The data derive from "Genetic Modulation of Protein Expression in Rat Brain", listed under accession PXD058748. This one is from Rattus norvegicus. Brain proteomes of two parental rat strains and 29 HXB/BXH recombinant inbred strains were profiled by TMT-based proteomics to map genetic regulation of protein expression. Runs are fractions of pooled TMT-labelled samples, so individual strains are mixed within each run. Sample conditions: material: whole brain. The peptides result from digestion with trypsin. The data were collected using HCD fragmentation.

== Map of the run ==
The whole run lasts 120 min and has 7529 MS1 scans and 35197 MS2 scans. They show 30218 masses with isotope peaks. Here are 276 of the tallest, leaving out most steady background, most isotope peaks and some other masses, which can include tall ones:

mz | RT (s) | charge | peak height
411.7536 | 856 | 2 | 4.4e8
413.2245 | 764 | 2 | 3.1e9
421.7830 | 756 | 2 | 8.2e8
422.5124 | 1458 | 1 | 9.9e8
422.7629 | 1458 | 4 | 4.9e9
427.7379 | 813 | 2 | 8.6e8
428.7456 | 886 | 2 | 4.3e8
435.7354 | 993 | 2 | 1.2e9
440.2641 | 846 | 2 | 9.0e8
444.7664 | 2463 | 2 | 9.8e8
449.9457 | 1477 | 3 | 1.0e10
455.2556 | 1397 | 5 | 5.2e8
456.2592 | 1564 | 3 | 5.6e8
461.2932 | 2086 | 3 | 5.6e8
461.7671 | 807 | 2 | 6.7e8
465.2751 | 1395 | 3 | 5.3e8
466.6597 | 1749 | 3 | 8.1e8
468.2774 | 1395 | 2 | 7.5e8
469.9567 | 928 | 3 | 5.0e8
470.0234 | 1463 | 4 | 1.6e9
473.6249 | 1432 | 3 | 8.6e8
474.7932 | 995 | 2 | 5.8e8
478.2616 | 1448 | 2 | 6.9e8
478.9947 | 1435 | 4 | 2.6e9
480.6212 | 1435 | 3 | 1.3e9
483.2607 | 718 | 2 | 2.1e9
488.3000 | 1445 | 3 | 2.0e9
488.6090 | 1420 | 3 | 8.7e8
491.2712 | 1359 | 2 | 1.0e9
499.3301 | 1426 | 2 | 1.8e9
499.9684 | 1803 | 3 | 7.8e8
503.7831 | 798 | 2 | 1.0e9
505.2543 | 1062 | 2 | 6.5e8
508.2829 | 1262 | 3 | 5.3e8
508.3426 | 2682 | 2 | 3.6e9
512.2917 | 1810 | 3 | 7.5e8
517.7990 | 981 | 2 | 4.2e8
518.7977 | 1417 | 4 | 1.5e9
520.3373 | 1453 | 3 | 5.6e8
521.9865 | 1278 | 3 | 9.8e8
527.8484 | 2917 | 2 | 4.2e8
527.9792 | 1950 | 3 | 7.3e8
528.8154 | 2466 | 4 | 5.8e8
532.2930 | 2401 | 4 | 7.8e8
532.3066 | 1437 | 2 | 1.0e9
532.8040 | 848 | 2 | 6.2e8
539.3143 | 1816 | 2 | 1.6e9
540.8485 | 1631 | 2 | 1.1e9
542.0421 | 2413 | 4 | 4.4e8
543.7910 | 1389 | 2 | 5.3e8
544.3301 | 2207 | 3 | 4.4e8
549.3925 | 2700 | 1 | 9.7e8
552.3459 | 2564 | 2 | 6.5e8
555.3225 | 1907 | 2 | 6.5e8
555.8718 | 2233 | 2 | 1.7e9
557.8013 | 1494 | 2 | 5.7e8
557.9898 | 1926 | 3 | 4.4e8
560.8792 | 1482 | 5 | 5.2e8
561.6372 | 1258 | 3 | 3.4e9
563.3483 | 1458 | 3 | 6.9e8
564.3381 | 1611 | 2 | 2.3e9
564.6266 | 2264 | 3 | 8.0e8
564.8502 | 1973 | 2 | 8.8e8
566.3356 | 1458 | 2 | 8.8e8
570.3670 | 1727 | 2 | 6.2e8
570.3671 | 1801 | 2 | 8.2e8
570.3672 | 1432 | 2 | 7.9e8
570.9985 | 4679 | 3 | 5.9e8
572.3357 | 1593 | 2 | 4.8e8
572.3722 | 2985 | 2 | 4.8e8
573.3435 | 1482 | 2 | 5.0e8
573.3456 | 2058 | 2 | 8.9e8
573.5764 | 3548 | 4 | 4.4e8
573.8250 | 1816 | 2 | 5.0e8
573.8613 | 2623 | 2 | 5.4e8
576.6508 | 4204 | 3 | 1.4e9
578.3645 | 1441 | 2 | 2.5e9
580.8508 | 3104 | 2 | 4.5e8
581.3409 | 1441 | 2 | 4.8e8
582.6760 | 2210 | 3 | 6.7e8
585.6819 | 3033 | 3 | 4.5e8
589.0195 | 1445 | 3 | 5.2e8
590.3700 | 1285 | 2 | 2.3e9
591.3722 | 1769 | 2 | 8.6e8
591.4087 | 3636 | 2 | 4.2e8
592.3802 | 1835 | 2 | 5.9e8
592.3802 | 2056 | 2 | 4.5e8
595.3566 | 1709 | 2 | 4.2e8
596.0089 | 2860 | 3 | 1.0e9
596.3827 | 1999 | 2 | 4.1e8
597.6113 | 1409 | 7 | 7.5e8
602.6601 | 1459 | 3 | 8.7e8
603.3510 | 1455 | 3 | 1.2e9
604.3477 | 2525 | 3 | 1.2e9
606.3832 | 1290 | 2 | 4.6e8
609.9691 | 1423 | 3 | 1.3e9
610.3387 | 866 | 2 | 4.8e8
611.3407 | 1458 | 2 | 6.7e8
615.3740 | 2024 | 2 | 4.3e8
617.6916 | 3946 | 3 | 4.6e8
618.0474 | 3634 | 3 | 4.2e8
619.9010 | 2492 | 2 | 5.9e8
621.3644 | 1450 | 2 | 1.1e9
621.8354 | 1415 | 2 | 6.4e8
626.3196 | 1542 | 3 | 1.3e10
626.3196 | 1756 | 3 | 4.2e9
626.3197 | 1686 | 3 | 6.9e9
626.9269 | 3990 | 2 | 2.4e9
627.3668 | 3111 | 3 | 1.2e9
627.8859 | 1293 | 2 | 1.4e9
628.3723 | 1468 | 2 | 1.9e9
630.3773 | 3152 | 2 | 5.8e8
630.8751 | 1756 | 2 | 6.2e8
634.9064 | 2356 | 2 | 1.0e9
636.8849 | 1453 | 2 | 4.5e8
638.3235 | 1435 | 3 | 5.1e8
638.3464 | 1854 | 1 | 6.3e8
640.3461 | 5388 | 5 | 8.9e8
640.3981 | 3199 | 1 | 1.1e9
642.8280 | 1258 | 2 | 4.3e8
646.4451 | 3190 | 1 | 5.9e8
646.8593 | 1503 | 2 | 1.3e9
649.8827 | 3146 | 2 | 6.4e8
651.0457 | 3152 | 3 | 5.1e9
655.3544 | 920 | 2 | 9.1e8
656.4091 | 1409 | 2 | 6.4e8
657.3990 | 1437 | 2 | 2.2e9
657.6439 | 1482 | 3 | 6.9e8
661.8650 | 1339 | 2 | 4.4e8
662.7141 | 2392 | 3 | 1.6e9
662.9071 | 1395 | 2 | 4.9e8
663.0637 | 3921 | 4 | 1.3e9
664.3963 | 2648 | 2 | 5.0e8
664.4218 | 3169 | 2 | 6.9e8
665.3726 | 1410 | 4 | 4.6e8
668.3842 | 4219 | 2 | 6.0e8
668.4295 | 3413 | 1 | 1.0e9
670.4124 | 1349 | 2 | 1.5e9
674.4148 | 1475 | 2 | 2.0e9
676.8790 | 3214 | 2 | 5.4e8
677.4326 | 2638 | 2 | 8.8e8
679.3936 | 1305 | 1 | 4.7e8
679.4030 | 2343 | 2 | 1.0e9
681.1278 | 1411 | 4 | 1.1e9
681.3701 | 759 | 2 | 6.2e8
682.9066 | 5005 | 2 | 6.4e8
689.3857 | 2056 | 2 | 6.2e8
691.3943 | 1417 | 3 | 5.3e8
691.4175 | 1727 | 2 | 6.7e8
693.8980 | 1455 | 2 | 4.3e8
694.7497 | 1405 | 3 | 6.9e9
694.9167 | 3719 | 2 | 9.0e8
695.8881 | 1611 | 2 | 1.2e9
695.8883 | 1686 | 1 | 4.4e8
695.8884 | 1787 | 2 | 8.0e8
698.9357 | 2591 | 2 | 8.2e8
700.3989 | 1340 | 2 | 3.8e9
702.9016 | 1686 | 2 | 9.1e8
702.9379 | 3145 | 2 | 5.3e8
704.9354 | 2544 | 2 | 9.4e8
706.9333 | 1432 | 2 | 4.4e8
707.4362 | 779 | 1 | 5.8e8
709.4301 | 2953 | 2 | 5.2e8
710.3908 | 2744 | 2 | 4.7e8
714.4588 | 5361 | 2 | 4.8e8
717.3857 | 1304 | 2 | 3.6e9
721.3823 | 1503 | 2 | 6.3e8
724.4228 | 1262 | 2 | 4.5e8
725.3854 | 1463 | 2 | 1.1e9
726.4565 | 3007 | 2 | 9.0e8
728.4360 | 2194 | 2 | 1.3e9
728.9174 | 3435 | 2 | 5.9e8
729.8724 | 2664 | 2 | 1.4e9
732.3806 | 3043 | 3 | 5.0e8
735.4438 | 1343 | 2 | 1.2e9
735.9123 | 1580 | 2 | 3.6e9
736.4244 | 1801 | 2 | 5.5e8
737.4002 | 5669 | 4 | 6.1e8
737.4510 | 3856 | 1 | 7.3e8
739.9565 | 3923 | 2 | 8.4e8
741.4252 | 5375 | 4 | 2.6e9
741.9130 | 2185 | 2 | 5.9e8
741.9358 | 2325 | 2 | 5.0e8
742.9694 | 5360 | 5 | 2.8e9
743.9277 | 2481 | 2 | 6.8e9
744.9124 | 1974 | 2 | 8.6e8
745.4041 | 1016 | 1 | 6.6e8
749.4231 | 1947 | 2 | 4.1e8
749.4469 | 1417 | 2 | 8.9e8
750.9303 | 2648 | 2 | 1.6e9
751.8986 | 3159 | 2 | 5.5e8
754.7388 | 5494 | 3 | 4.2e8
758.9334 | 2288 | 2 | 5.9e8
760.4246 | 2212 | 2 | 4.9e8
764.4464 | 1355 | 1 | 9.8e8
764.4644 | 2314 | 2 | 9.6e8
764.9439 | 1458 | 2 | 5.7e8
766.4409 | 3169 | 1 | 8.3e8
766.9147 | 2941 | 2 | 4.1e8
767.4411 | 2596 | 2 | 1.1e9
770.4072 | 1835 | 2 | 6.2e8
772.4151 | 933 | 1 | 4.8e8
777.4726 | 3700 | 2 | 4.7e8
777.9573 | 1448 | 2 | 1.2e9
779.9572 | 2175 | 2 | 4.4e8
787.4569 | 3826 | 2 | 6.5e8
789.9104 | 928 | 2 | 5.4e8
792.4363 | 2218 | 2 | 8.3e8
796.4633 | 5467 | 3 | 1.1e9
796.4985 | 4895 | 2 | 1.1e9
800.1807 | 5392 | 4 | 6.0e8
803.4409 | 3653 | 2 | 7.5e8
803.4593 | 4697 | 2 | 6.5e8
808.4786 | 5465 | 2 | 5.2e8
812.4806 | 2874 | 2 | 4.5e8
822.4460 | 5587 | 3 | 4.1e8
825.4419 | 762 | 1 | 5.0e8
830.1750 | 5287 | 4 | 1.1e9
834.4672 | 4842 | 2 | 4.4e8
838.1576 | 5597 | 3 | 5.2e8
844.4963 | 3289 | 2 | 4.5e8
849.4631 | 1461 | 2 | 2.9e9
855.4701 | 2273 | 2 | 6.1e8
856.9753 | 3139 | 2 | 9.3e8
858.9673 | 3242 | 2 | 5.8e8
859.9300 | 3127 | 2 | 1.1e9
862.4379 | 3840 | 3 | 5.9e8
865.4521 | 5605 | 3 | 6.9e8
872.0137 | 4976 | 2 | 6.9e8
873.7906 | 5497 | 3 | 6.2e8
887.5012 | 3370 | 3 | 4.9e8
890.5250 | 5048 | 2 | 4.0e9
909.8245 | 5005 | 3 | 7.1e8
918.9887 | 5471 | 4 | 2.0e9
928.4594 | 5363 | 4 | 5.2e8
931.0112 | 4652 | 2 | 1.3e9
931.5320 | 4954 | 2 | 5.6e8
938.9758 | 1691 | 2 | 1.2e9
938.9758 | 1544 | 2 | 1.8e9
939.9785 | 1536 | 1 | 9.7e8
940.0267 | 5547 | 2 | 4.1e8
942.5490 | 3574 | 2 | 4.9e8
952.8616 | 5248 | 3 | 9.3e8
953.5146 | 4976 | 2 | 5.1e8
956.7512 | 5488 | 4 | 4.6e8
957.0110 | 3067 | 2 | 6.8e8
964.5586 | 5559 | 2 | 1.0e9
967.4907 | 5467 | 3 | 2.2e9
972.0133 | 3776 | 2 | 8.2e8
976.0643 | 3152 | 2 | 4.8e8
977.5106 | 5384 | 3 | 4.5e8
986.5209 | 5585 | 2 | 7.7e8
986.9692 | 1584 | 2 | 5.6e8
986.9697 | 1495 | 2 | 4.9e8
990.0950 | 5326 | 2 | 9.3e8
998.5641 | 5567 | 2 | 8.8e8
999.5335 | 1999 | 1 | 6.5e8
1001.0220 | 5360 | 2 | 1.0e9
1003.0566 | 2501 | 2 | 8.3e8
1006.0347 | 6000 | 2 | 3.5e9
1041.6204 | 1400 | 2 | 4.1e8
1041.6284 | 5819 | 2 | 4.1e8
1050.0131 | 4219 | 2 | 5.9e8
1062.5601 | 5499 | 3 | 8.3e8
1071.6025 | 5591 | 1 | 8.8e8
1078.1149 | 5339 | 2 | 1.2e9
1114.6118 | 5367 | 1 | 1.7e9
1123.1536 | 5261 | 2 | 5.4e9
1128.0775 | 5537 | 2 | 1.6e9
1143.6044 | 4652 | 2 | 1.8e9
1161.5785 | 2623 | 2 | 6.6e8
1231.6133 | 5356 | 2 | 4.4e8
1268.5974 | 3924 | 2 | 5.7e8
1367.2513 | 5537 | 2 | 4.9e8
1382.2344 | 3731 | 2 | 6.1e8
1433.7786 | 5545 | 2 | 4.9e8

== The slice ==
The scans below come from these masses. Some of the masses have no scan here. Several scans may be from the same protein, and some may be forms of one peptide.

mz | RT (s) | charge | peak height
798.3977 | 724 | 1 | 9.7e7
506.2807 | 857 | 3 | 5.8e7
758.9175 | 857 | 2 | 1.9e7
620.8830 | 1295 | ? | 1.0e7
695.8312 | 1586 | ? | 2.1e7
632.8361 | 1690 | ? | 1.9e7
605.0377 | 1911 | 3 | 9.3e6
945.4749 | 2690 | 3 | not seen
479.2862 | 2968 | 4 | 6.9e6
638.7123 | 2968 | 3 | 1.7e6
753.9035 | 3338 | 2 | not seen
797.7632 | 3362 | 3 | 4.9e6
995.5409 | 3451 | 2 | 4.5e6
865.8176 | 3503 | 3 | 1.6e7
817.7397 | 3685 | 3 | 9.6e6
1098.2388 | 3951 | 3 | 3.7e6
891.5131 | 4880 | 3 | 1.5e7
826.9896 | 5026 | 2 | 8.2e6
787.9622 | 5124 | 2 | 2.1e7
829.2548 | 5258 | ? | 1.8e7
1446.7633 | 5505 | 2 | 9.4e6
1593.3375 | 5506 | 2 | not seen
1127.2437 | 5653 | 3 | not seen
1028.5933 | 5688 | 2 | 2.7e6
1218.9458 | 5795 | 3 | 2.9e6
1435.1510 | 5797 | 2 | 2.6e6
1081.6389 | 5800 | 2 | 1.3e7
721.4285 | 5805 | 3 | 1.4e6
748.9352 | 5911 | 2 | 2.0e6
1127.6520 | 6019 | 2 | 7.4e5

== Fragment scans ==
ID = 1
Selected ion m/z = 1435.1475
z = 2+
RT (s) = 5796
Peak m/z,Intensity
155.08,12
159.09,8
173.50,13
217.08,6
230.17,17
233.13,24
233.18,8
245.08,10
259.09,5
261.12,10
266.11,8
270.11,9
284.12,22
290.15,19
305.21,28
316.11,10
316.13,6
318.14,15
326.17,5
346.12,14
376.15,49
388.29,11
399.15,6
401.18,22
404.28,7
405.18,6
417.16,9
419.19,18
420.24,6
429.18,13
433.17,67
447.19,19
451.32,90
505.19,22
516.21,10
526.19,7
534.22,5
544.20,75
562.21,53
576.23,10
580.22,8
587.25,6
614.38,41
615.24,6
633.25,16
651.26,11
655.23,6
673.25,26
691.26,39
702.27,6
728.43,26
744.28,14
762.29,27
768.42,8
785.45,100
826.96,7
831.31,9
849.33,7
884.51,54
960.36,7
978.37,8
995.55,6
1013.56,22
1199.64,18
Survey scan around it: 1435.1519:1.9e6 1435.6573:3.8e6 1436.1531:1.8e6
Peak identities: y1 +K[TMTpro] (451.32), y2 +Y (614.38), y3 +N (728.43), y4 +G (785.45), y5 +V (884.51), y6 +E (1013.56), y7 +W (1199.64), b3 +[Acetyl]-SGP (284.12), b4 +Y (447.19), b5 +D (562.21), b6 +E (691.26), b7 +A (762.29), b8 +S (849.33), b9 +E (978.37), y4-17 (768.42), y6-18 (995.55), b3-18 (266.11), b4-18 (429.18), b5-18 (544.20), b6-18 (673.25), b7-18 (744.28), b8-18 (831.31), b9-18 (960.36), a4 (419.19), a5 (534.22), internal-GP (155.08), internal-SE (217.08), internal-PY-28 (233.13), internal-DE (245.08), internal-EE (259.09), internal-PY (261.12), internal-DEA (316.11), internal-WE (316.13), internal-GPY (318.14), internal-SEE (346.12), internal-PYD (376.15), internal-EASE (417.16), internal-GPYD (433.17), internal-PYDE (505.19), internal-PYDEA (576.23), W immonium (159.09), tag ion (305.21)
Suggested sequence: [Acetyl]-SGPYDEASEEITDSFWEVGNYK[TMTpro] (confidence 99%)

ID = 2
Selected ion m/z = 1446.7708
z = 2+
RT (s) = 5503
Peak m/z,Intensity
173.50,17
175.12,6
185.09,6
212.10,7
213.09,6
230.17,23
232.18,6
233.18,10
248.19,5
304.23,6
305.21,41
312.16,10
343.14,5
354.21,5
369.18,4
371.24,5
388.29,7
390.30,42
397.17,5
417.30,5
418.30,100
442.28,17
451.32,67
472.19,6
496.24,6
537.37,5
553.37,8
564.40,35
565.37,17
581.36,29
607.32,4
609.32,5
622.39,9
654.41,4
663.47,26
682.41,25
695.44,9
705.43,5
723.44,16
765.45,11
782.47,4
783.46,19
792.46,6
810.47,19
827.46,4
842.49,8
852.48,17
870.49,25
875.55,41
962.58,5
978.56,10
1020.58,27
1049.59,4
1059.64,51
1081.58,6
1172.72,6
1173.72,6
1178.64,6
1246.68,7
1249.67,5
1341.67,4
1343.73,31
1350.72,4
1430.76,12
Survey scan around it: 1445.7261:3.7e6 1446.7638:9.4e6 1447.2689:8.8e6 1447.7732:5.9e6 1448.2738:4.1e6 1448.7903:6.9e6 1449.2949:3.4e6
Peak identities: y1 +K[TMTpro] (451.32), y2 +L (564.40), y3 +V (663.47), y5 +PD (875.55), y6 +S (962.58), y7 +P (1059.64), y8 +L (1172.72), b1 +[TMTpro]-L (418.30), b2 +Y (581.36), b3 +T (682.41), b4 +T (783.46), b5 +S (870.49), b7 +PN (1081.58), b9 +ME (1341.67), b4-18 (765.45), b5-18 (852.48), a1 (390.30), a2 (553.37), a3 (654.41), a5 (842.49), internal-SP (185.09), internal-PN (212.10), internal-PD (213.09), internal-PDV (312.16), internal-PNM (343.14), internal-PSPD (397.17), internal-PNME (472.19), internal-PSPDV (496.24), internal-PSPDVL (609.32), tag ion (305.21), y8 isotope (1173.72)
Suggested sequence: [TMTpro]-LYTTSPNMEESYLPSPDVLK[TMTpro] (confidence 90%)
Further peaks fit a co-eluting peptide: [TMTpro]-LFGTSPAAEATISPPEPAPALEAPVR (2+, m/z 1447.28): y1 (175.12), y3 (371.24), y4 (442.28), b2 (565.37), b3 (622.39), b4 (723.44), b5 (810.47), b7 (978.56), y10 (1020.58), b8 (1049.59), b9 (1178.64), y12 (1246.68), b10 (1249.67), y13 (1343.73), b11 (1350.72), y14 (1430.76)

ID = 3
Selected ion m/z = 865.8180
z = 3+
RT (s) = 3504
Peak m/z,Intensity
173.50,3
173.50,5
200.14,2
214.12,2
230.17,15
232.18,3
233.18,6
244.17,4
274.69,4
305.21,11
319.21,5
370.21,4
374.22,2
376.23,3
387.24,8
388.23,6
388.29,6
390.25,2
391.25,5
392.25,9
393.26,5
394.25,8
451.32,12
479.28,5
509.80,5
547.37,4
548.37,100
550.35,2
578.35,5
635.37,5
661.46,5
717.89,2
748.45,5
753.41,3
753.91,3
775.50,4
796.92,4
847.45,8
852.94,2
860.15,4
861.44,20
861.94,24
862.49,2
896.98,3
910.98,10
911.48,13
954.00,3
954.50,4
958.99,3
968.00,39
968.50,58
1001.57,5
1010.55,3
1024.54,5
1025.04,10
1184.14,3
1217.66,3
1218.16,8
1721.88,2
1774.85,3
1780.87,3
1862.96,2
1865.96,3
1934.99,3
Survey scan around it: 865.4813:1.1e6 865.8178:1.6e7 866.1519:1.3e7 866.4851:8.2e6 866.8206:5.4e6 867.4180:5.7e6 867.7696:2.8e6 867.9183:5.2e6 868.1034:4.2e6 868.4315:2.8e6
Peak identities: y1 +K[TMTpro] (451.32), y2 +P (548.37), y2^2+ (274.69), y3 +I (661.46), y4 +N (775.50), b1 +[TMTpro]-S (392.25), b2 +S (479.28), b3 +V (578.35), b4 +G (635.37), b5 +I (748.45), b6 +N (862.49), b7^2+ +R (509.80), b11^2+ (717.89), b12^2+ +A (753.41), b13^2+ +S (796.92), b14 +E (1721.88), b14^2+ (861.44), b15^2+ +V (910.98), b16 +N (1934.99), b16^2+ (968.00), b17^2+ +I (1024.54), b7-17 (1001.57), b16-18^2+ (958.99), a3 (550.35), precursor-17^3+ (860.15), internal-VN (214.12), tag ion (305.21), b12^2+ isotope (753.91), b14^2+ isotope (861.94), b15^2+ isotope (911.48), b16^2+ isotope (968.50), b17^2+ isotope (1025.04)
Suggested sequence: [TMTpro]-SSVGINRPTMSASEVNIPK[TMTpro] (confidence 99%)

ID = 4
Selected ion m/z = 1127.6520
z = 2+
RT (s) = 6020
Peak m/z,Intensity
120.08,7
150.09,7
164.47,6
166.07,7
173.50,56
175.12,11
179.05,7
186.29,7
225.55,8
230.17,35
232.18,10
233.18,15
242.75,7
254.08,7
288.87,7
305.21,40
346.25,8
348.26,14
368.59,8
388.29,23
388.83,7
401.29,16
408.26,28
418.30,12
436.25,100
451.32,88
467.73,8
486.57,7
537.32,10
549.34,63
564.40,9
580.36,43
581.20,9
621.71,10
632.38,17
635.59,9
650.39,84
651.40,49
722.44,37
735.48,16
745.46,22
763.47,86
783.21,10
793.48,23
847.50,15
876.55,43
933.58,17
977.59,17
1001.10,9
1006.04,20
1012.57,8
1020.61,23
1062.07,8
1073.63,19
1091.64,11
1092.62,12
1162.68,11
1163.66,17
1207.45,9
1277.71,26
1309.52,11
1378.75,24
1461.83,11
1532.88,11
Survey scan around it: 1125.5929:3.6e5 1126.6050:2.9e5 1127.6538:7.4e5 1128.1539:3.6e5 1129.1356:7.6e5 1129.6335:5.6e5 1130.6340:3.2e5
Peak identities: y1 +K[TMTpro] (451.32), y2 +E (580.36), y3 +A (651.40), y4 +A (722.44), y5 +A (793.48), y7 +IA (977.59), y8 +D (1092.62), y9 +A (1163.66), y12 +GSA (1378.75), b1 +[TMTpro]-M (436.25), b2 +L (549.34), b3 +T (650.39), b4 +L (763.47), b5 +L (876.55), b6 +G (933.58), b7 +S (1020.61), b8 +A (1091.64), b9 +A (1162.68), b10 +D (1277.71), b12 +IA (1461.83), b3-18 (632.38), b4-18 (745.46), b8-18 (1073.63), a1 (408.26), a4 (735.48), tag ion (305.21)
Suggested sequence: [TMTpro]-MLTLLGSAADIAAAAEK[TMTpro] (confidence 99%)

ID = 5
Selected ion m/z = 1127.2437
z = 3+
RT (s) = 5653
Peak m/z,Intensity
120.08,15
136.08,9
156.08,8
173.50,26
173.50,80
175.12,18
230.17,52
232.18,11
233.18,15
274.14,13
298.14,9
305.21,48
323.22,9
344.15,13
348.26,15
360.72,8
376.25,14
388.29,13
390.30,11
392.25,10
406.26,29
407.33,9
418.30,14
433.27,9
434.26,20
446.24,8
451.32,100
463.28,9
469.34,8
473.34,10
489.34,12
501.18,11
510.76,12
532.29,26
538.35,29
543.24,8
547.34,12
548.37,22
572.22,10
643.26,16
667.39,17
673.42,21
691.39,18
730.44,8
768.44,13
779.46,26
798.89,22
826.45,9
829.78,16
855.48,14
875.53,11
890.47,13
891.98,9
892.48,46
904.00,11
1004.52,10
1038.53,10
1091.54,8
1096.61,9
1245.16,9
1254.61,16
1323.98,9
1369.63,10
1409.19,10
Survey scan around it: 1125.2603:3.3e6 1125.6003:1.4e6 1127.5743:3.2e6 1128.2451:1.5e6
Peak identities: y1 +K[TMTpro] (451.32), y2 +S (538.35), y3 +E (667.39), y4 +T (768.44), y5 +S (855.48), y7 +LQ (1096.61), y14^2+ (892.48), b1 +[TMTpro]-T (406.26), b2 +G (463.28), b4 +PL (673.42), b5 +G (730.44), b6 +C[Carbamidomethyl] (890.47), b7 +N (1004.52), b8 +S (1091.54), b9 +Y (1254.61), b10 +D (1369.63), y13-17^2+ (826.45), internal-SVS (274.14), Y immonium (136.08), tag ion (305.21)
Suggested sequence: [TMTpro]-TGPLGC[Carbamidomethyl]NSYDNLDSVSSVLLQSTESK[TMTpro] (confidence 99%)

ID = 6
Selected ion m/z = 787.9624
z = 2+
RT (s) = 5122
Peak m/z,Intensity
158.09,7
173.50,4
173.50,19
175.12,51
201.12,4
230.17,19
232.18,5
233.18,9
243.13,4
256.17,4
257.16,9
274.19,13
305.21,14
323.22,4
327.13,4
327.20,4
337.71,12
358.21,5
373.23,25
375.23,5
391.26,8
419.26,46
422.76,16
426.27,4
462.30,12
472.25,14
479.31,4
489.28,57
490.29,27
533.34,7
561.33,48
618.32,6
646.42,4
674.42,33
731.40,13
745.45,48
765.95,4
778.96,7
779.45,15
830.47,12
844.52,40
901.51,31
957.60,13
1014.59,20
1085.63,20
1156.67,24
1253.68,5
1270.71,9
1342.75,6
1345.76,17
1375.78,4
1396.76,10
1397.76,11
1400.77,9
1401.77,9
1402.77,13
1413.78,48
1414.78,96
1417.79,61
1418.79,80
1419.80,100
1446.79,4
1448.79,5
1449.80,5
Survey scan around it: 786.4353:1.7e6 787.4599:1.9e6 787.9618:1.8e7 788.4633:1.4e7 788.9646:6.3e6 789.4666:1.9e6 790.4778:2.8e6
Peak identities: y1 +R (175.12), y2 +V (274.19), y3 +T (375.23), y4 +N (489.28), y5 +E (618.32), y6 +L (731.40), y7 +V (830.47), y8 +A (901.51), y9 +I (1014.59), y10 +A (1085.63), y11 +A (1156.67), b1 +[TMTpro]-N (419.26), b2 +A (490.29), b3 +A (561.33), b4 +I (674.42), b5 +A (745.45), b6 +V (844.52), b7 +L (957.60), y1-17 (158.09), y2-17 (257.16), y3-17 (358.21), y4-17 (472.25), a1 (391.26), a2 (462.30), a3 (533.34), a4 (646.42), precursor-18^2+ (778.96), precursor-17^2+ (779.45), internal-TV (201.12), internal-LE (243.13), internal-AAI (256.17), internal-AAIA (327.20), tag ion (305.21)
Suggested sequence: [TMTpro]-NAAIAVLENTVR (confidence 99%)

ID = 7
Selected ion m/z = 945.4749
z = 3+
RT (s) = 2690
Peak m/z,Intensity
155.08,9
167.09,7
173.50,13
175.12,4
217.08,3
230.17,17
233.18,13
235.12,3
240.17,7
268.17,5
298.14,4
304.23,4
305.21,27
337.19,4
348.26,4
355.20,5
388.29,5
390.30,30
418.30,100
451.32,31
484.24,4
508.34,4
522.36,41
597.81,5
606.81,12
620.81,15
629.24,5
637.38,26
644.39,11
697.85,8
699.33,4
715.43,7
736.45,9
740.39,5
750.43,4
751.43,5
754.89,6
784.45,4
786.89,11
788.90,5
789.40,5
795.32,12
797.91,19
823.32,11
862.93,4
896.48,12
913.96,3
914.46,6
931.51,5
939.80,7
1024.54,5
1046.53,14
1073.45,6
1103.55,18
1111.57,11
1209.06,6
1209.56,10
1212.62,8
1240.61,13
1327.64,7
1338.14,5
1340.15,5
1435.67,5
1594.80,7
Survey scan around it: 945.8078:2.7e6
Peak identities: y1 +K[TMTpro] (451.32), y2 +A (522.36), y3 +D (637.38), y4 +V (736.45), y5 +C[Carbamidomethyl] (896.48), y6 +Q (1024.54), y7 +S (1111.57), y9 +SE (1327.64), y20^2+ (1209.06), b1 +[TMTpro]-L (418.30), b3 +PE (644.39), b4 +A (715.43), b6 +SE (931.51), b7 +D (1046.53), b8 +G (1103.55), b9 +H (1240.61), b9^2+ (620.81), b11^2+ +PG (697.85), b13 +IS (1594.80), b13^2+ (797.91), y12-17^2+ (789.40), b5-18 (784.45), b13-18^2+ (788.90), a1 (390.30), a9 (1212.62), precursor-17^3+ (939.80), internal-PG (155.08), internal-SE (217.08), internal-HP (235.12), internal-PGI (268.17), internal-PEA (298.14), internal-PGIS (355.20), internal-PGISE (484.24), internal-PEASED (629.24), tag ion (305.21), y20^2+ isotope (1209.56)
Suggested sequence: [TMTpro]-LPEASEDGHPGISESQC[Carbamidomethyl]VDAK[TMTpro] (confidence 99%)

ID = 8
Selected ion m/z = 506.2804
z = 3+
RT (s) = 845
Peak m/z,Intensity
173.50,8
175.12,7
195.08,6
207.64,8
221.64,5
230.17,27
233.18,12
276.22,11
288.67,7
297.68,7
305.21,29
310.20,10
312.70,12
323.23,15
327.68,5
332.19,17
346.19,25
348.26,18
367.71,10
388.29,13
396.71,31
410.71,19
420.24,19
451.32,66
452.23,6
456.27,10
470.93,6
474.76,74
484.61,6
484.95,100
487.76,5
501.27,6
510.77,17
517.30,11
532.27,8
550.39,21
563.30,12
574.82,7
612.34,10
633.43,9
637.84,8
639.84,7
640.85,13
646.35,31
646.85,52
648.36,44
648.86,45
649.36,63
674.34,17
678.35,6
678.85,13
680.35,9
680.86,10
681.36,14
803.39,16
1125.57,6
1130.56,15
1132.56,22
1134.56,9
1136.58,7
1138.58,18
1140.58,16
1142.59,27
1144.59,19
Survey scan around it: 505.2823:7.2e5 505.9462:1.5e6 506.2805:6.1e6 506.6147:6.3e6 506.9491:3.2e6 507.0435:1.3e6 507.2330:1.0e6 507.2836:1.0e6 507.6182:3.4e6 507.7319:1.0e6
Peak identities: y1 +K[TMTpro] (451.32), y2 +V (550.39), b1 +[TMTpro]-D (420.24), b2^2+ +R (288.67), b3^2+ +D (346.19), b4^2+ +E (410.71), y3-64 (633.43), b3-17 (674.34), b4-17 (803.39), precursor-64^3+ (484.95), tag ion (305.21)
Suggested sequence: [TMTpro]-DRDEM[Oxidation]VK[TMTpro] (confidence 99%)

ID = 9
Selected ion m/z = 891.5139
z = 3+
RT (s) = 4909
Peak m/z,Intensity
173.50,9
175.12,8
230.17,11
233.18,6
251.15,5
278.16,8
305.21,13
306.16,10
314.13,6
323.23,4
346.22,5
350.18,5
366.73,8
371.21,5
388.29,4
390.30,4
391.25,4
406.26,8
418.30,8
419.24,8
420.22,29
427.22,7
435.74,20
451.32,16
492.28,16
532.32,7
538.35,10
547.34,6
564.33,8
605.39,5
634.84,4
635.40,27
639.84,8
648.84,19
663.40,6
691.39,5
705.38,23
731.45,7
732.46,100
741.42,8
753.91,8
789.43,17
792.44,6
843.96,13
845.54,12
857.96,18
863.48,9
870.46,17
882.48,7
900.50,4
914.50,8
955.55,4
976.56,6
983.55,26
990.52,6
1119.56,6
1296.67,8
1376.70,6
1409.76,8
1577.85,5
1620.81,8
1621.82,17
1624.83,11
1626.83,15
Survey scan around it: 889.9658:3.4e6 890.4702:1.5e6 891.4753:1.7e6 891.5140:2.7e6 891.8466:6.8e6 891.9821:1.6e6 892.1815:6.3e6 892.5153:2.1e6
Peak identities: y1 +K[TMTpro] (451.32), y2 +S (538.35), y3 +P (635.40), y4 +P (732.46), y4^2+ (366.73), y5 +L (845.54), b1 +[TMTpro]-L (418.30), b2 +E (547.34), b4 +GH (741.42), b4^2+ (371.21), b5 +E (870.46), b5^2+ (435.74), b6 +L (983.55), b6^2+ (492.28), b9 +PSE (1296.67), b9^2+ (648.84), b10 +L (1409.76), b10^2+ (705.38), b11^2+ +P (753.91), b12 +A (1577.85), b12^2+ (789.43), b13^2+ +H (857.96), b14^2+ +L (914.50), b9-18^2+ (639.84), a1 (390.30), a6 (955.55), internal-HL (251.15), internal-PAH (306.16), internal-PSE (314.13), internal-LPAH (419.24), internal-ELPS (427.22), internal-PAHLL (532.32), tag ion (305.21)
Suggested sequence: [TMTpro]-LEGHELPSELPAHLLPPSK[TMTpro] (confidence 99%)

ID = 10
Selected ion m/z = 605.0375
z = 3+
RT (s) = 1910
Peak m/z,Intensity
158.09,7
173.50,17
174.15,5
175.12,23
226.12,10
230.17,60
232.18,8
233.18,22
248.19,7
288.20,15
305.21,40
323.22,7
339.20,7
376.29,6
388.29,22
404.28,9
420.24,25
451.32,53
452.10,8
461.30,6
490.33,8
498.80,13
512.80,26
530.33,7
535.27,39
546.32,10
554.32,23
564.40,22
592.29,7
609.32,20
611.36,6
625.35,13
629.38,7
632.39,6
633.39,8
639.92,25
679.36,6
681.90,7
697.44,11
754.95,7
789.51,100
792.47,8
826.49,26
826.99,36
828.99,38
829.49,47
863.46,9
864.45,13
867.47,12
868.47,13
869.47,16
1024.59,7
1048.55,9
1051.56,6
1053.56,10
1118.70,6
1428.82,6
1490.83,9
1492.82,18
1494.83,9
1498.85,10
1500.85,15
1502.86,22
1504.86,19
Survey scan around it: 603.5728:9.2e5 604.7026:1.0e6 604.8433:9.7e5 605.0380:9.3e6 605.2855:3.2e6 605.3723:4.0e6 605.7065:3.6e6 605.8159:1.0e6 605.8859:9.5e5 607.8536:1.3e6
Peak identities: y1 +K[TMTpro] (451.32), y2 +L (564.40), y4 +PQ (789.51), y6^2+ +GK[TMTpro] (639.92), y7^2+ +D (697.44), b1 +[TMTpro]-D (420.24), b2 +D (535.27), b3 +G (592.29), b4 +K[TMTpro] (1024.59), b4^2+ (512.80), b6^2+ +PQ (625.35), b7^2+ +L (681.90), internal-PQL (339.20), tag ion (305.21)
Suggested sequence: [TMTpro]-DDGK[TMTpro]PQLK[TMTpro] (confidence 99%)

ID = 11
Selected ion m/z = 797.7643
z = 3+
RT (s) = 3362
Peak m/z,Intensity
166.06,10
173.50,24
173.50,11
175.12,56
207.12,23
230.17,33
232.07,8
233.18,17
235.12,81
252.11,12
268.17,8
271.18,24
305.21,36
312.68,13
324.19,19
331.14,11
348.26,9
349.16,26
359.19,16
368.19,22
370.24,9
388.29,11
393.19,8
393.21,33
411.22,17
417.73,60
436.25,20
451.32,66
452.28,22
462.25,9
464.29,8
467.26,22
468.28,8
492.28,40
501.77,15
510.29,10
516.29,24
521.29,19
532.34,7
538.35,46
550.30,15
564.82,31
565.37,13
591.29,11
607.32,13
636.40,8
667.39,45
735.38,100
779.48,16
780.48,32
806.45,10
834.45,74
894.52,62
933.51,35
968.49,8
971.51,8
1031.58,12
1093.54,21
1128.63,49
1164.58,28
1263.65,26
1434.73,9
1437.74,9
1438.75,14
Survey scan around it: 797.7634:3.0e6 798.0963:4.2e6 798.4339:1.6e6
Peak identities: y1 +K[TMTpro] (451.32), y2 +S (538.35), y3 +E (667.39), y4 +L (780.48), y5 +N (894.52), y6 +H (1031.58), y6^2+ (516.29), y7 +P (1128.63), y7^2+ (564.82), b1 +[TMTpro]-M (436.25), b2 +N (550.30), b3 +G (607.32), b4 +Q (735.38), b5 +V (834.45), b6 +V (933.51), b7 +C[Carbamidomethyl] (1093.54), b8 +A (1164.58), b9 +V (1263.65), a5 (806.45), internal-PH-28 (207.12), internal-C[Carbamidomethyl]A (232.07), internal-PH (235.12), internal-HN (252.11), internal-AVP (268.17), internal-VC[Carbamidomethyl]A (331.14), internal-PHN (349.16), internal-PHNL (462.25), internal-PHNLE (591.29), tag ion (305.21)
Suggested sequence: [TMTpro]-MNGQVVC[Carbamidomethyl]AVPHNLESK[TMTpro] (confidence 99%)

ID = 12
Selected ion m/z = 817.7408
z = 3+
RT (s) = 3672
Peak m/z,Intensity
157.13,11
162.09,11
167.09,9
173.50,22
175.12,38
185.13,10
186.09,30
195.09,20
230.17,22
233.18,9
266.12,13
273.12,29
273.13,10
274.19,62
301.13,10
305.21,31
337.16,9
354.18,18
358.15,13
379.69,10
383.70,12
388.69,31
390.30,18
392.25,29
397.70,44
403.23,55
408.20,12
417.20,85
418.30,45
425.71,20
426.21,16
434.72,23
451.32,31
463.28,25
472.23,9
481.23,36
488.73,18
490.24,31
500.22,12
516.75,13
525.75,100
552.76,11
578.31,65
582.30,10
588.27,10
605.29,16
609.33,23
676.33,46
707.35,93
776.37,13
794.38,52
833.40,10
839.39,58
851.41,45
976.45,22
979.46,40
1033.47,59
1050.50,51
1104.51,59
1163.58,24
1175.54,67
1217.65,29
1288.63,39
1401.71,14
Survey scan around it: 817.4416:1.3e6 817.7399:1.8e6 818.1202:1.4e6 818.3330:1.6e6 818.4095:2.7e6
Peak identities: y1 +R (175.12), y2 +V (274.19), y3 +E (403.23), y5 +SD (605.29), y6 +A (676.33), y7 +Y (839.39), y8 +H (976.45), y8^2+ (488.73), y9 +G (1033.47), y10 +A (1104.51), y10^2+ (552.76), y11 +A (1175.54), y11^2+ (588.27), y12 +L (1288.63), y13 +L (1401.71), b1 +[TMTpro]-S (392.25), b2 +A (463.28), b3 +D (578.31), b4 +E (707.35), b5 +S (794.38), b6 +G (851.41), b7 +Q (979.46), b8 +A (1050.50), b9 +L (1163.58), b5-18 (776.37), b6-18 (833.40), internal-AL-28 (157.13), internal-GH-28 (167.09), internal-AL (185.13), internal-GQ (186.09), internal-GH (195.09), internal-AGH (266.12), internal-SGQ (273.12), internal-HY-28 (273.13), internal-HY (301.13), internal-AAGH (337.16), internal-GHY (358.15), tag ion (305.21)
Suggested sequence: [TMTpro]-SADESGQALLAAGHYASDEVR (confidence 99%)

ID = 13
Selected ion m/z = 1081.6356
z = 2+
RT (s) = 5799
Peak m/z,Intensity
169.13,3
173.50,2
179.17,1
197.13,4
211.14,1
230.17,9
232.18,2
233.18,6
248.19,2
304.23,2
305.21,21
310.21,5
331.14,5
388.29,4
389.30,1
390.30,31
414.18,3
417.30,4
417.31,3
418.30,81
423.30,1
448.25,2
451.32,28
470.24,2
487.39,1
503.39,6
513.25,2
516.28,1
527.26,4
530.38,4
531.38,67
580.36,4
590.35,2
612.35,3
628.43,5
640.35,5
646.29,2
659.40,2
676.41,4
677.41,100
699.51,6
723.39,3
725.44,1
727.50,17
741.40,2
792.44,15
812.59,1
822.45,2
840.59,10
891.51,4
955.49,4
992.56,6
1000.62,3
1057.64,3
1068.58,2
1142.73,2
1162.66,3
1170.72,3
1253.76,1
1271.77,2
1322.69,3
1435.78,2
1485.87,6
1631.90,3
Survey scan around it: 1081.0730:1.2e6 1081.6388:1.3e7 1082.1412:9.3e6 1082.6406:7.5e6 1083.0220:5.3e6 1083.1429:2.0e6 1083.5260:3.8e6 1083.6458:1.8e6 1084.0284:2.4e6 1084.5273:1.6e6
Peak identities: y1 +K[TMTpro] (451.32), y2 +E (580.36), y3 +P (677.41), y4 +D (792.44), y5 +V (891.51), y6 +T (992.56), y8 +GL (1162.66), y9 +C[Carbamidomethyl] (1322.69), y10 +L (1435.78), y12 +PV (1631.90), b1 +[TMTpro]-I (418.30), b2 +L (531.38), b3 +P (628.43), b4 +V (727.50), b5 +L (840.59), b6 +C[Carbamidomethyl] (1000.62), b7 +G (1057.64), b8 +L (1170.72), b9 +T (1271.77), b11 +VD (1485.87), y3-18 (659.40), b9-18 (1253.76), a1 (390.30), a2 (503.39), a4 (699.51), a5 (812.59), a8 (1142.73), internal-PV-28 (169.13), internal-PV (197.13), internal-LP (211.14), internal-LPV (310.21), internal-LC[Carbamidomethyl]G (331.14), internal-LPVL (423.30), internal-PVLC[Carbamidomethyl] (470.24), internal-PVLC[Carbamidomethyl]G (527.26), internal-PVLC[Carbamidomethyl]GL (640.35), tag ion (305.21)
Suggested sequence: [TMTpro]-ILPVLC[Carbamidomethyl]GLTVDPEK[TMTpro] (confidence 99%)

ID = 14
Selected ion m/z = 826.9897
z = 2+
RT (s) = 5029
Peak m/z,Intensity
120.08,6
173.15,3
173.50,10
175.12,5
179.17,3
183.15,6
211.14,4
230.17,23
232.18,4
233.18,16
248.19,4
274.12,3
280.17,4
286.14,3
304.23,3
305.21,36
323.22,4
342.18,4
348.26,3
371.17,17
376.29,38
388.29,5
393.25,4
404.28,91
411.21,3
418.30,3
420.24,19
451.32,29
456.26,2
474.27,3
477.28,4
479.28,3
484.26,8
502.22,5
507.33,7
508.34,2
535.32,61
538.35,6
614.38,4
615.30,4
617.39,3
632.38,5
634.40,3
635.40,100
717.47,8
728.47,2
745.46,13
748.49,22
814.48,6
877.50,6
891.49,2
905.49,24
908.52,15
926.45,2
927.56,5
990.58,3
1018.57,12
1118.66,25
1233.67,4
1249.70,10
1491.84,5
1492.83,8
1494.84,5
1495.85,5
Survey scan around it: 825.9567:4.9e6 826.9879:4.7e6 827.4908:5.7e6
Peak identities: y1 +K[TMTpro] (451.32), y2 +S (538.35), y3 +P (635.40), y4 +L (748.49), y5 +C[Carbamidomethyl] (908.52), y7 +PI (1118.66), y8 +M (1249.70), b1 +[TMTpro]-V (404.28), b2 +M (535.32), b3 +P (632.38), b4 +I (745.46), b5 +C[Carbamidomethyl] (905.49), b6 +L (1018.57), y3-18 (617.39), y5-17 (891.49), a1 (376.29), a2 (507.33), a4 (717.47), a5 (877.50), a6 (990.58), internal-PI-28 (183.15), internal-PI (211.14), internal-IC[Carbamidomethyl] (274.12), internal-MPI (342.18), internal-PIC[Carbamidomethyl] (371.17), internal-PIC[Carbamidomethyl]L (484.26), internal-MPIC[Carbamidomethyl] (502.22), tag ion (305.21)
Suggested sequence: [TMTpro]-VMPIC[Carbamidomethyl]LPSK[TMTpro] (confidence 99%)

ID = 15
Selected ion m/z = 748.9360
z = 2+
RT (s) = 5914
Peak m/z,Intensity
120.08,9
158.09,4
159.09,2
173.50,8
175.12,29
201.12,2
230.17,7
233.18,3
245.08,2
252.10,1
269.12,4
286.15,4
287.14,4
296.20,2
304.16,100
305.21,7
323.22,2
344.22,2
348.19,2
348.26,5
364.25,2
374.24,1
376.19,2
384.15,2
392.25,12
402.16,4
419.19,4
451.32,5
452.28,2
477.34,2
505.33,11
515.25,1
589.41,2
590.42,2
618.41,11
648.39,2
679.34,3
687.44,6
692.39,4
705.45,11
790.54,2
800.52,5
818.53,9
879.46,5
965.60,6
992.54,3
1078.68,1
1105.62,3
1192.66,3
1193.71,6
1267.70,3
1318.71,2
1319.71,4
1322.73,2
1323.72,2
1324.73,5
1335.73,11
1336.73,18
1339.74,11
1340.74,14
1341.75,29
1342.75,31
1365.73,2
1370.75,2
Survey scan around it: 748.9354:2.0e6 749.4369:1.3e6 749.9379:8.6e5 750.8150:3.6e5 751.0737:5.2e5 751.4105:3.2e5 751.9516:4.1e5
Peak identities: y1 +R (175.12), y2 +E (304.16), y3 +D (419.19), y5 +FL (679.34), y7 +SL (879.46), y8 +L (992.54), y9 +L (1105.62), b1 +[TMTpro]-S (392.25), b2 +L (505.33), b3 +L (618.41), b4 +S (705.45), b5 +L (818.53), b6 +F (965.60), b7 +L (1078.68), b8 +D (1193.71), y1-17 (158.09), y2-18 (286.15), y2-17 (287.14), y3-17 (402.16), y4-17 (515.25), b4-18 (687.44), b5-18 (800.52), a1 (364.25), a2 (477.34), a3 (590.42), a5 (790.54), internal-LS (201.12), internal-DE (245.08), internal-SLF (348.19), internal-FLD (376.19), F immonium (120.08), tag ion (305.21)
Suggested sequence: [TMTpro]-SLLSLFLDER (confidence 99%)

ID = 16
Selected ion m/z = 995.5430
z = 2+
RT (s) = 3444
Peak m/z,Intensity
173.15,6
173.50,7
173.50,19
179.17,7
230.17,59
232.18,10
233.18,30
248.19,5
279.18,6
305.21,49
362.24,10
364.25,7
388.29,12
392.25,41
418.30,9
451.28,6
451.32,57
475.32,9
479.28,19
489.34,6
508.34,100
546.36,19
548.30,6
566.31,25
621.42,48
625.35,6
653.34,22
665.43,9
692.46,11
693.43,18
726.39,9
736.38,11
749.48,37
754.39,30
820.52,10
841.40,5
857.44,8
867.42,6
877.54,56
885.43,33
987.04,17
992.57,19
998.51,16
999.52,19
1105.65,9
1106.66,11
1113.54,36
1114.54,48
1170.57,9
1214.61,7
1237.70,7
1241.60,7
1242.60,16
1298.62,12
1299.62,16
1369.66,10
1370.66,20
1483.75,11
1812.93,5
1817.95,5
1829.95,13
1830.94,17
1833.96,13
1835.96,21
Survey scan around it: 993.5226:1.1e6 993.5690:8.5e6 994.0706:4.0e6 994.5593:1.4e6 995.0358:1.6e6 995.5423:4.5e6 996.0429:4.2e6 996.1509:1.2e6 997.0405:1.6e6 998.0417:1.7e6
Peak identities: y1 +K[TMTpro] (451.32), y2 +G (508.34), y3 +L (621.42), y4 +A (692.46), y5 +G (749.48), y6 +A (820.52), y7 +G (877.54), y8 +D (992.57), y9 +L (1105.65), b1 +[TMTpro]-S (392.25), b2 +S (479.28), b3 +S (566.31), b4 +S (653.34), b5 +T (754.39), b6 +M (885.43), b7 +L (998.51), b8 +D (1113.54), b9 +G (1170.57), b10 +A (1241.60), b11 +G (1298.62), b12 +A (1369.66), b3-18 (548.30), b5-18 (736.38), b6-18 (867.42), a1 (364.25), a2 (451.28), a4 (625.35), a5 (726.39), a6 (857.44), tag ion (305.21), b7 isotope (999.52), y9 isotope (1106.66), b8 isotope (1114.54), b11 isotope (1299.62)
Suggested sequence: [TMTpro]-SSSSTMLDGAGALGK[TMTpro] (confidence 99%)

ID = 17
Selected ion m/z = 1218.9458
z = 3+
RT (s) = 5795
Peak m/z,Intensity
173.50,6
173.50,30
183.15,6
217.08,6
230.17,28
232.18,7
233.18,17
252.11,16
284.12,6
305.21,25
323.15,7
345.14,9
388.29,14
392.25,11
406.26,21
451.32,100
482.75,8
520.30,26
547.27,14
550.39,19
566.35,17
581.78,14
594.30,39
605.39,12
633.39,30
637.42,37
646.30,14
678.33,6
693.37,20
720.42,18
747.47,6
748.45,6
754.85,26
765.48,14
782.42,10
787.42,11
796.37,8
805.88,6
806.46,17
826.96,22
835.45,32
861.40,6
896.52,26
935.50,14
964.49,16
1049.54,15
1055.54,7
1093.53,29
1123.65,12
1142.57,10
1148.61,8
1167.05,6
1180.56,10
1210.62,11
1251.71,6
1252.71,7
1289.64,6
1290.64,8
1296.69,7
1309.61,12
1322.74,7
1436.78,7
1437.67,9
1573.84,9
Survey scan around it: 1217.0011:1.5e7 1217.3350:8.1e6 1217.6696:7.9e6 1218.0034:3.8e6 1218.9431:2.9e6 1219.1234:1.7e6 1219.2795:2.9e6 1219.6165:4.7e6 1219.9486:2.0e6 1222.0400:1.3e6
Peak identities: y1 +K[TMTpro] (451.32), y2 +V (550.39), y3 +S (637.42), y4 +Q (765.48), y5 +M (896.52), y7 +NL (1123.65), y8 +Q (1251.71), y9 +A (1322.74), y10 +N (1436.78), y11 +H (1573.84), y11^2+ (787.42), b1 +[TMTpro]-T (406.26), b2 +N (520.30), b3 +I (633.39), b4 +S (720.42), b5 +D (835.45), b6 +E (964.49), b7 +E (1093.53), b8 +S (1180.56), b9 +E (1309.61), b10 +Q (1437.67), b18^2+ (1167.05), y4-18 (747.47), y4-17 (748.45), a3 (605.39), internal-ES (217.08), internal-HN (252.11), internal-HNA (323.15), internal-SEQ (345.14), tag ion (305.21), y8 isotope (1252.71)
Suggested sequence: [TMTpro]-TNISDEESEQATEMLVHNAQNLMQSVK[TMTpro] (confidence 99%)

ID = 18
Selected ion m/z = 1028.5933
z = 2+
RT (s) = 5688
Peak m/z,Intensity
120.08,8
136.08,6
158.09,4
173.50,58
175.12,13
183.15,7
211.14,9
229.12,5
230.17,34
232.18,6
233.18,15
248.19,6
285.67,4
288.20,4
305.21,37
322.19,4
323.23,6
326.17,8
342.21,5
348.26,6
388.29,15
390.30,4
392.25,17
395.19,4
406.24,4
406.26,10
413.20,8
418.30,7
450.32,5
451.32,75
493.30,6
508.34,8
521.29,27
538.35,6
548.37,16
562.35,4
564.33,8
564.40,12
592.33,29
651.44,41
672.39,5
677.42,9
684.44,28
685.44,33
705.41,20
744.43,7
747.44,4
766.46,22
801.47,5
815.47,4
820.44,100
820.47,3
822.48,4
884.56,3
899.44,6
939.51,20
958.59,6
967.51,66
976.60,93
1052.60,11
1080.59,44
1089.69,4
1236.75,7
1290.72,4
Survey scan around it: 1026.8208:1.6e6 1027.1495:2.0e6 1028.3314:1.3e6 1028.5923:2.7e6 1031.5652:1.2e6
Peak identities: y1 +K[TMTpro] (451.32), y2 +L (564.40), y3 +S (651.44), y4 +D (766.46), y6 +PI (976.60), y7 +I (1089.69), y8 +F (1236.75), b1 +[TMTpro]-S (392.25), b2 +E (521.29), b3 +A (592.33), b4 +L (705.41), b5 +D (820.44), b6 +F (967.51), b7 +I (1080.59), b9 +PI (1290.72), y6-18 (958.59), a2 (493.30), a3 (564.33), a4 (677.42), a6 (939.51), a7 (1052.60), internal-IP-28 (183.15), internal-IP (211.14), internal-LD (229.12), internal-PID (326.17), internal-PIDS (413.20), F immonium (120.08), tag ion (305.21)
Suggested sequence: [TMTpro]-SEALDFIPIDSLK[TMTpro] (confidence 99%)

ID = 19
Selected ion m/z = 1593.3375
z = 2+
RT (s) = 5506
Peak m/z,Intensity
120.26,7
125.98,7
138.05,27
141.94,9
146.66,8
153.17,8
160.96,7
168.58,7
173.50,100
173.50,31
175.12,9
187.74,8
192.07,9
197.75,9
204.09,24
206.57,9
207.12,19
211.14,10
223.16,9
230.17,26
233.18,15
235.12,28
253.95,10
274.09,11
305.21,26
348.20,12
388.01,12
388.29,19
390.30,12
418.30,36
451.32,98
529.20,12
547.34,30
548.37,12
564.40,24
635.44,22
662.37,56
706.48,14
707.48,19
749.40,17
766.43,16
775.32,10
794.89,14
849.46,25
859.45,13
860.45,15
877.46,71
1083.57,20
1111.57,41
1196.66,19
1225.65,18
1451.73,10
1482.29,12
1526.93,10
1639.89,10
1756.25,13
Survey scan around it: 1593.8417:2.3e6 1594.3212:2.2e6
Peak identities: y1 +K[TMTpro] (451.32), y2 +L (564.40), y3 +A (635.44), y4 +A (706.48), b1 +[TMTpro]-I (418.30), b2 +E (547.34), b3 +D (662.37), b4 +S (749.40), b5 +Q (877.46), b7 +PH (1111.57), b5-18 (859.45), a1 (390.30), a5 (849.46), a7 (1083.57), internal-PHI (348.20), tag ion (305.21)
Suggested sequence: [TMTpro]-IEDSQPHIPLIDDTDLEEDAALK[TMTpro] (confidence 90%)

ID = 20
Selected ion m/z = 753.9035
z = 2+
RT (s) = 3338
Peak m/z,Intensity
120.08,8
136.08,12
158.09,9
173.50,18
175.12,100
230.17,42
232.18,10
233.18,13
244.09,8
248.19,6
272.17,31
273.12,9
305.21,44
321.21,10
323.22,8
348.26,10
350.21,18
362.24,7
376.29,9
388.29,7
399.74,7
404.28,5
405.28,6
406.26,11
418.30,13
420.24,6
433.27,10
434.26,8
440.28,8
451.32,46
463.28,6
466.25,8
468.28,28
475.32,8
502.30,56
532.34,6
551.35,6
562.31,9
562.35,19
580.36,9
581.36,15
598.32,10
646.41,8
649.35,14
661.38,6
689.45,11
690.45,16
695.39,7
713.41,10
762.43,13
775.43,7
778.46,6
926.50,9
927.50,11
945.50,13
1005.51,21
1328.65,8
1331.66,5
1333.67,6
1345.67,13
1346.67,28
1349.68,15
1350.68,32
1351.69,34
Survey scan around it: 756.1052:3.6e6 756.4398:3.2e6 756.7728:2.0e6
Peak identities: y1 +R (175.12), y4 +VLD (502.30), y8 (945.50), b1 +[TMTpro]-Q (433.27), b2 +E (562.31), b3 +S (649.35), b4 +L (762.43), b6 +QD (1005.51), y1-17 (158.09), y2-17 (273.12), a1 (405.28), tag ion (305.21)
Suggested sequence: [TMTpro]-QESLQDVLDR (confidence 95%)

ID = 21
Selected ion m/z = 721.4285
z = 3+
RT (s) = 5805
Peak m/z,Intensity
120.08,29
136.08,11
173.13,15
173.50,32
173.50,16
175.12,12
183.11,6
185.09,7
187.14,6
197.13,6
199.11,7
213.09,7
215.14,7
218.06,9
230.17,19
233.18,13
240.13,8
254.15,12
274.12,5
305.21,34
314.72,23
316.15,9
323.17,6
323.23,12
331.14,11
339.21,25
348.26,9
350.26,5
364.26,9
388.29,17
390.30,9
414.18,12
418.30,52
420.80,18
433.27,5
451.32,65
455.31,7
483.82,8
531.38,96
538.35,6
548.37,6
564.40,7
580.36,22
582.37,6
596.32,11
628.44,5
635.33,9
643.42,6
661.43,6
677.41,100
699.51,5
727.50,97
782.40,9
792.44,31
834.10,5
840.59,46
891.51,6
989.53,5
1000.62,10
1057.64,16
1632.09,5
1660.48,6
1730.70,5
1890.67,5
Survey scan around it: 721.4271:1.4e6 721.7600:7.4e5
The same neutral mass as scan 13, at another charge and at about the same time. The peaks in common include that scan's b5, b6, b7, y1, y2, y3, y4 and y5.
Peak identities: y1 +K[TMTpro] (451.32), y2 +E (580.36), y3 +P (677.41), y3^2+ (339.21), y4 +D (792.44), y5 +V (891.51), b1 +[TMTpro]-I (418.30), b2 +L (531.38), b3 +P (628.44), b4 +V (727.50), b5 +L (840.59), b6 +C[Carbamidomethyl] (1000.62), b7 +G (1057.64), a1 (390.30), a4 (699.51), internal-DP-28 (185.09), internal-LT-28 (187.14), internal-PV (197.13), internal-DP (213.09), internal-LT (215.14), internal-C[Carbamidomethyl]G (218.06), internal-LC[Carbamidomethyl] (274.12), internal-TVD (316.15), internal-LC[Carbamidomethyl]G (331.14), tag ion (305.21)
Suggested sequence: [TMTpro]-ILPVLC[Carbamidomethyl]GLTVDPEK[TMTpro] (confidence 99%)

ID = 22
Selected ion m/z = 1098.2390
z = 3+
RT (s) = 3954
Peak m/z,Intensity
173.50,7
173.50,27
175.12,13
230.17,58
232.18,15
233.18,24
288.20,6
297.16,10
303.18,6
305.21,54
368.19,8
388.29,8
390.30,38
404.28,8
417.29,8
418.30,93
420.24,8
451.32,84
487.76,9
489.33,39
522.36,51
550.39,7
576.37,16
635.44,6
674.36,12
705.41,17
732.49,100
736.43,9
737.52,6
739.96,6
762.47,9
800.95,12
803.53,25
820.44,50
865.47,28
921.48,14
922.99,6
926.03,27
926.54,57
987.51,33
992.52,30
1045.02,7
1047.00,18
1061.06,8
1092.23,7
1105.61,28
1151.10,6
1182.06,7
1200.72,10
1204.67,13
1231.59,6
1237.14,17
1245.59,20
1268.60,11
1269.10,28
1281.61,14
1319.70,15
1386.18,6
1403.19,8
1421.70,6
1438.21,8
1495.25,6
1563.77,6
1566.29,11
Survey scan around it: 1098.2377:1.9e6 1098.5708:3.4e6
Peak identities: y1 +K[TMTpro] (451.32), y2 +A (522.36), y3 +L (635.44), y4 +P (732.49), y5 +A (803.53), y9 (1200.72), y11^2+ +RD (736.43), y12^2+ +E (800.95), y13^2+ +E (865.47), y14^2+ +D (922.99), y15^2+ +E (987.51), y16^2+ +D (1045.02), y18^2+ +LV (1151.10), y20^2+ +TA (1237.14), y24^2+ (1438.21), b1 +[TMTpro]-L (418.30), b2 +A (489.33), b3 +S (576.37), b4 +E (705.41), b5 +D (820.44), b6 +T (921.48), b7 +A (992.52), b8 +L (1105.61), b9 +V (1204.67), b10 +D (1319.70), b12 +ED (1563.77), b16^2+ (1047.00), b20^2+ (1245.59), b23^2+ +APL (1386.18), b24^2+ +A (1421.70), a1 (390.30), precursor-18^3+ (1092.23), internal-PAQ (297.16), internal-PAQA (368.19), tag ion (305.21)
Suggested sequence: [TMTpro]-LASEDTALVDEDEERDTPAQAPLAK[TMTpro] (confidence 99%)

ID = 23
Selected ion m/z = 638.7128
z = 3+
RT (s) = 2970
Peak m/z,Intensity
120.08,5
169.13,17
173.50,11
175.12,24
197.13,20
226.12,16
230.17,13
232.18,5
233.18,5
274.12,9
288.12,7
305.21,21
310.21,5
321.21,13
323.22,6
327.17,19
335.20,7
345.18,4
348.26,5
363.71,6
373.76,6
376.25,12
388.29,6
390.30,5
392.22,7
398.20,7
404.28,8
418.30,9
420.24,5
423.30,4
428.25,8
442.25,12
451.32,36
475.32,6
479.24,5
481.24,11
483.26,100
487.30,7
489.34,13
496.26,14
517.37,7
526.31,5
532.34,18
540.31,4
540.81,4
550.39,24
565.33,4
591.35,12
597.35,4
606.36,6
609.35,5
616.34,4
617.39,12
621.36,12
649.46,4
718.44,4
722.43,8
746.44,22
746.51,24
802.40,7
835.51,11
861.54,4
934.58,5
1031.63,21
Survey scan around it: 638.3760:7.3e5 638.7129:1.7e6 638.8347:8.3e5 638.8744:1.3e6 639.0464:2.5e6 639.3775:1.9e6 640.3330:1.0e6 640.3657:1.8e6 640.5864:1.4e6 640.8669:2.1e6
Peak identities: y1 +R (175.12), y4 +PSH (496.26), y5 +L (609.35), y6 +L (722.43), y7 +I (835.51), y8 +V (934.58), y9 +P (1031.63), b1 +[TMTpro]-A (376.25), b2 +I (489.34), b3 +Q (617.39), b4 +E (746.44), b5^2+ +H (442.25), b7^2+ +PV (540.31), y4-17 (479.24), a1 (348.26), a4 (718.44), internal-PVI (310.21), internal-PVIL (423.30), tag ion (305.21), b7^2+ isotope (540.81)
Suggested sequence: [TMTpro]-AIQEHPVILLPSHR (confidence 99%)

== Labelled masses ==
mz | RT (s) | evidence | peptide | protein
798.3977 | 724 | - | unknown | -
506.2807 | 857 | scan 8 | [TMTpro]-DRDEM[Oxidation]VK[TMTpro] | Atp2b2
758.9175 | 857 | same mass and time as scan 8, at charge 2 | [TMTpro]-DRDEM[Oxidation]VK[TMTpro] | Atp2b2
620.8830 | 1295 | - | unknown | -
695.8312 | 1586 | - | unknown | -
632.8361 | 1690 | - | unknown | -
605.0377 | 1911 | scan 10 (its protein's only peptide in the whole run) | [TMTpro]-DDGK[TMTpro]PQLK[TMTpro] | Rabgap1l (rests on one peptide)
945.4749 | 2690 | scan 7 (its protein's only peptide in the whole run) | [TMTpro]-LPEASEDGHPGISESQC[Carbamidomethyl]VDAK[TMTpro] | Slc41a3 (rests on one peptide)
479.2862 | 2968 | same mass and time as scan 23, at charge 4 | [TMTpro]-AIQEHPVILLPSHR | Gnpat
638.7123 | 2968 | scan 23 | [TMTpro]-AIQEHPVILLPSHR | Gnpat
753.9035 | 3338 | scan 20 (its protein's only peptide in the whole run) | [TMTpro]-QESLQDVLDR | Ep400 (rests on one peptide)
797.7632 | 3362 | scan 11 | [TMTpro]-MNGQVVC[Carbamidomethyl]AVPHNLESK[TMTpro] | Csde1
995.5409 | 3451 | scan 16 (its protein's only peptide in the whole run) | [TMTpro]-SSSSTMLDGAGALGK[TMTpro] | Pitpnm2 (rests on one peptide)
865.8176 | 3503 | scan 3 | [TMTpro]-SSVGINRPTMSASEVNIPK[TMTpro] | Ddhd2
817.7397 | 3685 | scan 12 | [TMTpro]-SADESGQALLAAGHYASDEVR | Sptan1
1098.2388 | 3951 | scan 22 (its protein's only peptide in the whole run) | [TMTpro]-LASEDTALVDEDEERDTPAQAPLAK[TMTpro] | Cc2d1b (rests on one peptide)
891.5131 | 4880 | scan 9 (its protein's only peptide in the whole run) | [TMTpro]-LEGHELPSELPAHLLPPSK[TMTpro] | Ehd3 (rests on one peptide)
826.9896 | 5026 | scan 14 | [TMTpro]-VMPIC[Carbamidomethyl]LPSK[TMTpro] | Hp
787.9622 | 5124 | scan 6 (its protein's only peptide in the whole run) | [TMTpro]-NAAIAVLENTVR | Ccdc92 (rests on one peptide)
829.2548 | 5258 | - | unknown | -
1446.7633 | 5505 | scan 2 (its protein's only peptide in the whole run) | [TMTpro]-LYTTSPNMEESYLPSPDVLK[TMTpro] | Plcl2 (rests on one peptide)
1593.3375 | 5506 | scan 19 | [TMTpro]-IEDSQPHIPLIDDTDLEEDAALK[TMTpro] | Atp2b2
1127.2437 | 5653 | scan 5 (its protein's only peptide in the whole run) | [TMTpro]-TGPLGC[Carbamidomethyl]NSYDNLDSVSSVLLQSTESK[TMTpro] | Brinp1 (rests on one peptide)
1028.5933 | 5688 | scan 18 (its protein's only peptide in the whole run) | [TMTpro]-SEALDFIPIDSLK[TMTpro] | Knop1 (rests on one peptide)
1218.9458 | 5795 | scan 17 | [TMTpro]-TNISDEESEQATEMLVHNAQNLMQSVK[TMTpro] | Vcl
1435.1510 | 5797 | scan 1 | [Acetyl]-SGPYDEASEEITDSFWEVGNYK[TMTpro] | Pacsin1
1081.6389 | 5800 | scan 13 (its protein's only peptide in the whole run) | [TMTpro]-ILPVLC[Carbamidomethyl]GLTVDPEK[TMTpro] | Scyl1 (rests on one peptide)
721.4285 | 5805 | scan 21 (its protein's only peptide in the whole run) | [TMTpro]-ILPVLC[Carbamidomethyl]GLTVDPEK[TMTpro] | Scyl1 (rests on one peptide)
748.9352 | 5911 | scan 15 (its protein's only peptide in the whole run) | [TMTpro]-SLLSLFLDER | Dolk (rests on one peptide)
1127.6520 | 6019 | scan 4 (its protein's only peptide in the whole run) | [TMTpro]-MLTLLGSAADIAAAAEK[TMTpro] | Dtx3l (rests on one peptide)

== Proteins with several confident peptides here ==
- Scans 8 and 19: 2 peptides of Plasma membrane calcium-transporting ATPase 2 (Atp2b2, P11506). These scans cover residues 652-658 and 1175-1197 of its 1243 residues.